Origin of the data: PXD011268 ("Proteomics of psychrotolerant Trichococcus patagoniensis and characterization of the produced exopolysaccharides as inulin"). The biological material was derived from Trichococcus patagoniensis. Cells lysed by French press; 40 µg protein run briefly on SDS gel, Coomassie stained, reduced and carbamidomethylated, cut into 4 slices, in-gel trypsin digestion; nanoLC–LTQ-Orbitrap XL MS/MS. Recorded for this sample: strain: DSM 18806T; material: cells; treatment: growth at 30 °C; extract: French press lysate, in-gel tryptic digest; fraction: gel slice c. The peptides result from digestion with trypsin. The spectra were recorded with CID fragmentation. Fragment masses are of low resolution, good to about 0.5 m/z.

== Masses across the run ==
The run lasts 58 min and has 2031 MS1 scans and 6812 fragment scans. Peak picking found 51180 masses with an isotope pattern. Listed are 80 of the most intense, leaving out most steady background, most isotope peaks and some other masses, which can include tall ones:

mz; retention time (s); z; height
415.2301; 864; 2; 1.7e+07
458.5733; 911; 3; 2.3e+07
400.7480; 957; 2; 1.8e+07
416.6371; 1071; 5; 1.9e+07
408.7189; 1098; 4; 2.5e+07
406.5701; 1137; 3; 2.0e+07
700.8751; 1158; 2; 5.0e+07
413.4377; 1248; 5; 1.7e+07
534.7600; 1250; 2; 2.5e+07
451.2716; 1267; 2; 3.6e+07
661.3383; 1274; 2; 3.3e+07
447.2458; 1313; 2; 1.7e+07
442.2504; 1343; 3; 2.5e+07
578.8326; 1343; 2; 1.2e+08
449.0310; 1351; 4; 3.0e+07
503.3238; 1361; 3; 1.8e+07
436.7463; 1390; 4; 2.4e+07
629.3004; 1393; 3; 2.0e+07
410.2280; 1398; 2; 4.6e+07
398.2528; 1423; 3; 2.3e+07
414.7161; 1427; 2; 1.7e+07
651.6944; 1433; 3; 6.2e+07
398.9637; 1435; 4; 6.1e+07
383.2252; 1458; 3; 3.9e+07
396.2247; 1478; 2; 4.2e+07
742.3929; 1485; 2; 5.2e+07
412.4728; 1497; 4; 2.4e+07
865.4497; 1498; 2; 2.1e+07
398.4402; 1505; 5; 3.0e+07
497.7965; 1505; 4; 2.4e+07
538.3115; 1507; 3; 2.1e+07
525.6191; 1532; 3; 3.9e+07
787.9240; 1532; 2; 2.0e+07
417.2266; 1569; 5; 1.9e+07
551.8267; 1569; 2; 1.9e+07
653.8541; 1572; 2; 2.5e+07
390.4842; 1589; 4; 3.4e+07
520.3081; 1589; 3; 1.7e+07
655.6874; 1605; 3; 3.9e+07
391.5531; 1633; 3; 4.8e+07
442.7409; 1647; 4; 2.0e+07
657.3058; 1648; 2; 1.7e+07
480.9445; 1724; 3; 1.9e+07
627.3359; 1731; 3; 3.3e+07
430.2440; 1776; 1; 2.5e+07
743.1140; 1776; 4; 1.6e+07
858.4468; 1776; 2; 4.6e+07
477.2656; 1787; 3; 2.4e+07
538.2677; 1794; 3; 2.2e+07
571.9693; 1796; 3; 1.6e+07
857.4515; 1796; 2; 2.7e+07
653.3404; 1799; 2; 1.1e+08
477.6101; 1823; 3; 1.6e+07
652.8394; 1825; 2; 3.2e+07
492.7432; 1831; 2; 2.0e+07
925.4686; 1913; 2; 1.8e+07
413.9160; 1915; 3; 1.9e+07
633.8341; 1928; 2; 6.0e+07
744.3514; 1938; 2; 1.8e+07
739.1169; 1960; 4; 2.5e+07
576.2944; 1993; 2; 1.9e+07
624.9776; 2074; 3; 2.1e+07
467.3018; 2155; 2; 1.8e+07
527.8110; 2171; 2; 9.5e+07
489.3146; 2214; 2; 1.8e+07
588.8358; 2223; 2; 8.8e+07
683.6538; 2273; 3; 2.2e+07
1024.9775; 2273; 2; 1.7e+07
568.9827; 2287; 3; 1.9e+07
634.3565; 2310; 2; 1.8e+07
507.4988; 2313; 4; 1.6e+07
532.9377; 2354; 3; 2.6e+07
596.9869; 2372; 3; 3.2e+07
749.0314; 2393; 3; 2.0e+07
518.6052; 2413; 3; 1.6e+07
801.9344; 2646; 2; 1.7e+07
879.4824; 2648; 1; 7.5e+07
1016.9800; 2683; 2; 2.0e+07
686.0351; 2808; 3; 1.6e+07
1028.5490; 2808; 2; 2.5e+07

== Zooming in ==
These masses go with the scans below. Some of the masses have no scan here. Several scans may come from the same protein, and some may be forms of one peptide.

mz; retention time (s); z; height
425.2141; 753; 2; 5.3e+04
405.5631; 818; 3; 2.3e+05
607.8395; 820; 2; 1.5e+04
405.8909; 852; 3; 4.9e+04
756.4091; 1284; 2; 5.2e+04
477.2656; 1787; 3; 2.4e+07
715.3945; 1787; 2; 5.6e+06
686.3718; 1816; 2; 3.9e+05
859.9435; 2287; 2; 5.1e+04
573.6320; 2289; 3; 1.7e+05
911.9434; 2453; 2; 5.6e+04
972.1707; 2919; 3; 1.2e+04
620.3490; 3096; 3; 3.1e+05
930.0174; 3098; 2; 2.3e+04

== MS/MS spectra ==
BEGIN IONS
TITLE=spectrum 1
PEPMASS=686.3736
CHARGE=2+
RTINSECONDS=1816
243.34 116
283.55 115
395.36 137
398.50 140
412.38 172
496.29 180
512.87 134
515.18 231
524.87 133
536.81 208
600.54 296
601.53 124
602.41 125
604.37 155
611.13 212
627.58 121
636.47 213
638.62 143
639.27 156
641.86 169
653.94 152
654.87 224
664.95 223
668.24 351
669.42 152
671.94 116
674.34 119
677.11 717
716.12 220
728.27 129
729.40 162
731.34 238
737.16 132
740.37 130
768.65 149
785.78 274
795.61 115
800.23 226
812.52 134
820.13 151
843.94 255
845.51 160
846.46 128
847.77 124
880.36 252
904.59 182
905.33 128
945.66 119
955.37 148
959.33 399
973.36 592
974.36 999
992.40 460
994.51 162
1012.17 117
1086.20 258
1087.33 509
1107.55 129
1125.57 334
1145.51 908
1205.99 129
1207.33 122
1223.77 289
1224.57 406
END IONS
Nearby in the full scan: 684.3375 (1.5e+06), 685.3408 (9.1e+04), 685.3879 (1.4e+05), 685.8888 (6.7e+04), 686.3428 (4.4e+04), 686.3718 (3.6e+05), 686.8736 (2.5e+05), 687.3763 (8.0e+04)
Sequences that fit:
1. ILGEENVEVLEK (90%)
Protein: 33 kDa chaperonin (hslO, A0A2T5IPB4)
Peak annotations: 1145.51 y10, 677.11 p-18^2, 959.33 y8, 716.12 y6, 639.27 b6-17, 737.16 b7-18

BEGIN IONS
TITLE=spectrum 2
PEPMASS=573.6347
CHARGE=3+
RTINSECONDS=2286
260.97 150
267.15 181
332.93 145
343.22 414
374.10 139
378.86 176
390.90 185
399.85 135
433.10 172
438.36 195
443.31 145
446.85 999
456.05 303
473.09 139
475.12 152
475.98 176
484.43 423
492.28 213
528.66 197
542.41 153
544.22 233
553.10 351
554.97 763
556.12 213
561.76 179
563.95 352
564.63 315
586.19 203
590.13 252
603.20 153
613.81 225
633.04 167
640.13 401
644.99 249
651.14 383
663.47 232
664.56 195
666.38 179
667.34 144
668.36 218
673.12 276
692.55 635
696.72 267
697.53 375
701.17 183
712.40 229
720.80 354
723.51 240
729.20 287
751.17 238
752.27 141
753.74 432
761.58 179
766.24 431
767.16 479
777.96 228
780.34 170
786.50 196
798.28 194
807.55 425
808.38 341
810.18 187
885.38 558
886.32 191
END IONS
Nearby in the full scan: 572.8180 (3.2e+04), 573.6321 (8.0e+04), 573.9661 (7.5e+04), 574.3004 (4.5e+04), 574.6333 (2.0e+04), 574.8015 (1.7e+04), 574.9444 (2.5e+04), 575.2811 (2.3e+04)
Sequences that fit:
1. HANIGFGTIGFETLNK (99%)
Protein: Probable endonuclease 4 (nfo, A0A2T5IKC3)
Peak annotations: 640.13 b6, 456.05 b9^2, 751.17 y6, 613.81 y11^2 or b12-18^2, 798.28 b8, 475.12 y4 or b5-18, 260.97 y2, 752.27 y6+i, 374.10 y3, 399.85 b8^2

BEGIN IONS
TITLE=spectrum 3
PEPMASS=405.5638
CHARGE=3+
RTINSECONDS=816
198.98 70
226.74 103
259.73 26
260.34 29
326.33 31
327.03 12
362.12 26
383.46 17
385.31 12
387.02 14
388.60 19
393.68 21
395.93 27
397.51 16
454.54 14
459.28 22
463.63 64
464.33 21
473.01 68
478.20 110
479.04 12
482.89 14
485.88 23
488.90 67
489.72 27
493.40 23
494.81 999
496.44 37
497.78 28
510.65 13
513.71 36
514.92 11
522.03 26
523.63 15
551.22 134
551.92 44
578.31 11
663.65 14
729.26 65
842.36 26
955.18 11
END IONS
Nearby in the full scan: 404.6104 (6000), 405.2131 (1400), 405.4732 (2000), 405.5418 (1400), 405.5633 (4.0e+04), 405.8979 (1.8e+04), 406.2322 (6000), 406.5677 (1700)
Sequences that fit:
1. ILADANGKGDIK (90%)
Protein: 33 kDa chaperonin (hslO, A0A2T5IPB4)
Peak annotations: 494.81 y10^2, 551.22 y11^2, 478.20 b10^2, 226.74 b2, 198.98 a2, 259.73 y2, 955.18 b10

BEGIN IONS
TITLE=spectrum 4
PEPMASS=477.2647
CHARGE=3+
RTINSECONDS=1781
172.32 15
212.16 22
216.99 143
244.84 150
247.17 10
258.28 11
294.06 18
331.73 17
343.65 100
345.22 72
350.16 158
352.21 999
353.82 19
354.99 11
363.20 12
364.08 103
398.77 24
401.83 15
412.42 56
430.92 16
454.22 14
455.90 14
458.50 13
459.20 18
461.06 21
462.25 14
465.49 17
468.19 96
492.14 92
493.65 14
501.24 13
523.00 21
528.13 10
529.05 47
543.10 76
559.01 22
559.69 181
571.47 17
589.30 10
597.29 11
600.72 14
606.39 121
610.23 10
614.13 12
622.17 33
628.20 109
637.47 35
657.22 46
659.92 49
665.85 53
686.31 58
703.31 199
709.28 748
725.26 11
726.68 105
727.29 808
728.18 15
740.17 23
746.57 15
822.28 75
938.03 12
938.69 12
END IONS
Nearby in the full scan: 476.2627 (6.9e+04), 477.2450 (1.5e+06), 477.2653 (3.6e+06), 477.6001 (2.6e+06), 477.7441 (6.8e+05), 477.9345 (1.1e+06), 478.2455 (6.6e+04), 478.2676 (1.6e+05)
Sequences that fit:
1. VGVKEDVPNFGLR (99%)
Protein: Amino acid ABC transporter substrate-binding protein (PAAT family) (C8U37_11425, A0A2T5IHG3)
Peak annotations: 352.21 y6^2, 727.29 b7, 709.28 b7-18, 703.31 y6, 606.39 y5, 628.20 b6 or b12^2, 364.08 b7^2, 492.14 y4, 543.10 b10^2, 345.22 y3, 686.31 y6-17, 665.85 y12^2, 637.47 y11^2, 728.18 b7+i

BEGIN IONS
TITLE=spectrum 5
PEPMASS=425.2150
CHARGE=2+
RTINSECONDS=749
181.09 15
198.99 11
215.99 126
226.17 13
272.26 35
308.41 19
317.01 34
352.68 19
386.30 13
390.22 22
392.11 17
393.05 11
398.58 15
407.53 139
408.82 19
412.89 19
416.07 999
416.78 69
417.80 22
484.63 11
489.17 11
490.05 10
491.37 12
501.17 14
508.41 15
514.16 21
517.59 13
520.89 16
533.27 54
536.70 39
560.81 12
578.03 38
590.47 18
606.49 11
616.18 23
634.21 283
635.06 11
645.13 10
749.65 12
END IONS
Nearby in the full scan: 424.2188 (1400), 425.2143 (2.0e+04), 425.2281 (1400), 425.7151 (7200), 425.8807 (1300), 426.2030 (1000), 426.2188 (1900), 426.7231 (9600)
Sequences that fit:
1. SQTFNPR (90%)
Protein: Probable endonuclease 4 (nfo, A0A2T5IKC3)
Peak annotations: 416.07 p-18^2, 634.21 y5, 215.99 b2, 533.27 y4, 578.03 b5, 272.26 y2, 317.01 b3, 616.18 y5-18, 635.06 y5+i

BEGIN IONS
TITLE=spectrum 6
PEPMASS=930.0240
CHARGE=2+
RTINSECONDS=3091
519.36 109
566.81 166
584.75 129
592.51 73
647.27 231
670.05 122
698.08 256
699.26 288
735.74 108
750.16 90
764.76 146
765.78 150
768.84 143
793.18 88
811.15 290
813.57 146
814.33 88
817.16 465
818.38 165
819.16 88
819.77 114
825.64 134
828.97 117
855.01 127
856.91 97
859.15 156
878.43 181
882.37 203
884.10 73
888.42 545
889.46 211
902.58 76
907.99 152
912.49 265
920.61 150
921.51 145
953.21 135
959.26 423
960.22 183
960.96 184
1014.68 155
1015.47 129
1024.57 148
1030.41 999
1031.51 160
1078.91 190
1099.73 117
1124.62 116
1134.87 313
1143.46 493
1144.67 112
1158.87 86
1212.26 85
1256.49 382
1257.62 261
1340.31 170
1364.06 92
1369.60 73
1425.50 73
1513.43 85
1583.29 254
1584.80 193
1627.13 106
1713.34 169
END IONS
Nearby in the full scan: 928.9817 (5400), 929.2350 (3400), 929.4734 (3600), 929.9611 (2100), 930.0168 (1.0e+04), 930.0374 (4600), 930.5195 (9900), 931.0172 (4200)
Sequences that fit:
1. TMVGTLLLAAAGLKNEEK (99%)
Protein: 33 kDa chaperonin (hslO, A0A2T5IPB4)
Peak annotations: 1030.41 y10, 888.42 y8, 1143.46 y11, 817.16 y7, 959.26 y9, 1256.49 y12, 1257.62 y12+i, 647.27 y5, 889.46 y8+i, 882.37 b9-18, 960.22 y9+i, 1031.51 y10+i, 1024.57 b11-18, 735.74 y14^2, 856.91 b17^2, 1369.60 y13

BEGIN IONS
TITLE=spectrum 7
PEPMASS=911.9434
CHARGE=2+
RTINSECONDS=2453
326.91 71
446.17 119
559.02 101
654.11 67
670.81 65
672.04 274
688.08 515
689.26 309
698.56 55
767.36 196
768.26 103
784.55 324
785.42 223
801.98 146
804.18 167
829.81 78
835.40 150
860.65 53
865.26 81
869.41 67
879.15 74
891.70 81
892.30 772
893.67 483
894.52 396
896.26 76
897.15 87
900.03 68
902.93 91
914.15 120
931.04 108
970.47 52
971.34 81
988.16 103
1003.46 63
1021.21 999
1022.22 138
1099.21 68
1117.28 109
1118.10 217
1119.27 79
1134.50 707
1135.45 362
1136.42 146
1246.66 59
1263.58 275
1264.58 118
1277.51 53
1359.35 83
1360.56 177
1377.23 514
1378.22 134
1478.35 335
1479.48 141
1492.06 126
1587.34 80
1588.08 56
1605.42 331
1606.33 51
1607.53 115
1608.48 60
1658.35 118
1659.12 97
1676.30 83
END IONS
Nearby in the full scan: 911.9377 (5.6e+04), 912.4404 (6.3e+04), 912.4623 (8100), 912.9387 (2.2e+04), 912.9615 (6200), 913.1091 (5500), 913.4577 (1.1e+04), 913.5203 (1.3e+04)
Sequences that fit:
1. NTETNEIEGFEIDIAK (99%)
Protein: Amino acid ABC transporter substrate-binding protein (PAAT family) (C8U37_11425, A0A2T5IHG3)
Peak annotations: 1021.21 y9, 892.30 y8, 1134.50 y10, 688.08 y6, 1377.23 y12 or b12, 1135.45 y10+i, 1478.35 y13, 1605.42 b14, 1263.58 y11, 672.04 b6-17, 1118.10 b10-17, 804.18 y14^2, 835.40 y7, 801.98 b7, 1479.48 y13+i, 1022.22 y9+i, 914.15 b8-17, 1658.35 b15-18, 1264.58 y11+i, 1607.53 y14, 1117.28 b10-18 or y10-17, 931.04 b8, 988.16 b9, 559.02 y5, 902.93 p-18^2, 1359.35 b12-18 or y12-18, 1676.30 b15, 1587.34 b14-18, 1119.27 b10-17+i, 326.91 b3-18, 670.81 b6-18, 1608.48 y14+i, 1606.33 b14+i

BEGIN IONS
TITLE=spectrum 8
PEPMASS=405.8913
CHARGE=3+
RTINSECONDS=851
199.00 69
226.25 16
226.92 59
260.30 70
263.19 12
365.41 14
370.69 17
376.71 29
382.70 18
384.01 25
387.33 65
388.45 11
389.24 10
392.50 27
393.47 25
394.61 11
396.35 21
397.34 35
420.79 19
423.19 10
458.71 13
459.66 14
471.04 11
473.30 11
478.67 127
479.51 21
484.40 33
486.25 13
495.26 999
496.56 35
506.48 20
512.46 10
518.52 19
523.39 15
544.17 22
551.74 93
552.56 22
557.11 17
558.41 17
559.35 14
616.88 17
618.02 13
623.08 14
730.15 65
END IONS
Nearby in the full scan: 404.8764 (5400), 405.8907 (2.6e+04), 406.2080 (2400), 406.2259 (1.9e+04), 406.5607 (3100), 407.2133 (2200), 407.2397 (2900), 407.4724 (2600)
Sequences that fit:
1. ILADAN(+0.98)GKGDIK (75%)
Protein: 33 kDa chaperonin (hslO, A0A2T5IPB4), if the peptide is right
Peak annotations: 495.26 y10^2, 478.67 b10^2, 551.74 y11^2, 260.30 y2, 484.40 b5

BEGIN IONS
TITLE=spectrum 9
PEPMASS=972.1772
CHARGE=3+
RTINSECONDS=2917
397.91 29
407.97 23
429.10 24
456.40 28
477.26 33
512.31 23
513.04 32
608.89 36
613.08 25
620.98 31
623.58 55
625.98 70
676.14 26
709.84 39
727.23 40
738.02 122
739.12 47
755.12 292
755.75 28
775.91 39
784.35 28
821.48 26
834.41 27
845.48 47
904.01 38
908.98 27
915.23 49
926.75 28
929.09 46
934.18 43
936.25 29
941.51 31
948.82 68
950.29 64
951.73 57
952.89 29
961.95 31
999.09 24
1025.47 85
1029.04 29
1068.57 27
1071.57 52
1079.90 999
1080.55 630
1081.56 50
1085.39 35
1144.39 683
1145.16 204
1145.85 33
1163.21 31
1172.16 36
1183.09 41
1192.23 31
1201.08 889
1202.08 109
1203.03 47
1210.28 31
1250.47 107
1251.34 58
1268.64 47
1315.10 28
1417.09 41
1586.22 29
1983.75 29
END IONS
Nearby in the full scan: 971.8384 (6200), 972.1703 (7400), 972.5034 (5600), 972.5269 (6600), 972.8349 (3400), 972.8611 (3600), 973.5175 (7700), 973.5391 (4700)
Sequences that fit:
1. GLNEVLEPSQTAQIALETMAGKGTEIGR at M+1 (60%)
Protein: Probable endonuclease 4 (nfo, A0A2T5IKC3), if the peptide is right
Peak annotations: 1079.90 y21^2, 1201.08 y23^2, 1144.39 y22^2, 755.12 b7, 1250.47 y24^2, 1315.10 y25^2, 456.40 y4-18, 1068.57 b21-18^2

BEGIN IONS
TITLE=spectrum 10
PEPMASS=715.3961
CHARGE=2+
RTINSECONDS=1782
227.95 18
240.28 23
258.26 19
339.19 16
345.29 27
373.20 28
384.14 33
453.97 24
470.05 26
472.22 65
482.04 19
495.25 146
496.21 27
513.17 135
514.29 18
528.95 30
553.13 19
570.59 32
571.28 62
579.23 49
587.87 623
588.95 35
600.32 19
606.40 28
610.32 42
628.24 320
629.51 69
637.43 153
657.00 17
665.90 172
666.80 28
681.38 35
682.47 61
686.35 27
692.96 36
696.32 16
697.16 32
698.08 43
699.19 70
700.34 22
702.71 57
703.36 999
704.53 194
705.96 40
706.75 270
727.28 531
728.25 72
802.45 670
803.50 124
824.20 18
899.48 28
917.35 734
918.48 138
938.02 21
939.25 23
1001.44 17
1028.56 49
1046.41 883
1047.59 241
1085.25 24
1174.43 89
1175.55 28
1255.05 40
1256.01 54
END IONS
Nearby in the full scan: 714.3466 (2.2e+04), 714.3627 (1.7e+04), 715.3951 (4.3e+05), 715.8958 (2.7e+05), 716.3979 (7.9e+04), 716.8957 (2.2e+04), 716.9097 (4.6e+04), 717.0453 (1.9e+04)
The same neutral mass as scan 4, in a different charge state and at about the same time. Recurring here: that scan's b7, y6, y11^2 and y12^2.
Sequences that fit:
1. VGVKEDVPNFGLR (99%)
Protein: Amino acid ABC transporter substrate-binding protein (PAAT family) (C8U37_11425, A0A2T5IHG3)
Peak annotations: 703.36 y6, 1046.41 y9, 917.35 y8, 802.45 y7, 587.87 y10^2, 727.28 b7, 628.24 b6, 1047.59 y9+i, 704.53 y6+i, 665.90 y12^2, 637.43 y11^2, 495.25 b5-18, 918.48 y8+i, 513.17 b5, 803.50 y7+i, 1174.43 y10, 728.25 b7+i, 610.32 b6-18, 384.14 b4, 1175.55 y10+i, 899.48 y8-18, 686.35 y6-17, 514.29 b5+i

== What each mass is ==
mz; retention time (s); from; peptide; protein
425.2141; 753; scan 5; SQTFNPR; nfo
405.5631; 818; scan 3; ILADANGKGDIK; hslO
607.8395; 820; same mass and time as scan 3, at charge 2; ILADANGKGDIK; hslO
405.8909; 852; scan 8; ILADAN(+0.98)GKGDIK (uncertain); hslO, if the peptide is right
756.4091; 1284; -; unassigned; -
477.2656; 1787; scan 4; VGVKEDVPNFGLR; Amino acid ABC transporter substrate-binding protein (PAAT family) (A0A2T5IHG3)
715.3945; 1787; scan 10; VGVKEDVPNFGLR; Amino acid ABC transporter substrate-binding protein (PAAT family) (A0A2T5IHG3)
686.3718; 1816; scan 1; ILGEENVEVLEK; hslO
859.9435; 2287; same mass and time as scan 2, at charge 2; HANIGFGTIGFETLNK; nfo
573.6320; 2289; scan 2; HANIGFGTIGFETLNK; nfo
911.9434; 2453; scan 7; NTETNEIEGFEIDIAK; Amino acid ABC transporter substrate-binding protein (PAAT family) (A0A2T5IHG3)
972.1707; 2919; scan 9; GLNEVLEPSQTAQIALETMAGKGTEIGR at M+1 (uncertain); nfo, if the peptide is right
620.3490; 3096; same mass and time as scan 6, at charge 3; TMVGTLLLAAAGLKNEEK; hslO
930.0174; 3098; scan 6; TMVGTLLLAAAGLKNEEK; hslO

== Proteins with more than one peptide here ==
- Scans 1, 3 and 6: 3 peptides of 33 kDa chaperonin (hslO, A0A2T5IPB4). These scans cover residues 46-63, 77-88 and 220-231 of its 300 residues. Scan 8 may belong here too.
- Scans 2 and 5: 2 peptides of Probable endonuclease 4 (nfo, A0A2T5IKC3). These scans cover residues 220-235 and 274-280 of its 288 residues. Scan 9 may belong here too.
- Scans 4, 7 and 10: 2 peptides of Amino acid ABC transporter substrate-binding protein (PAAT family) (C8U37_11425, A0A2T5IHG3). These scans cover residues 56-84 of its 277 residues.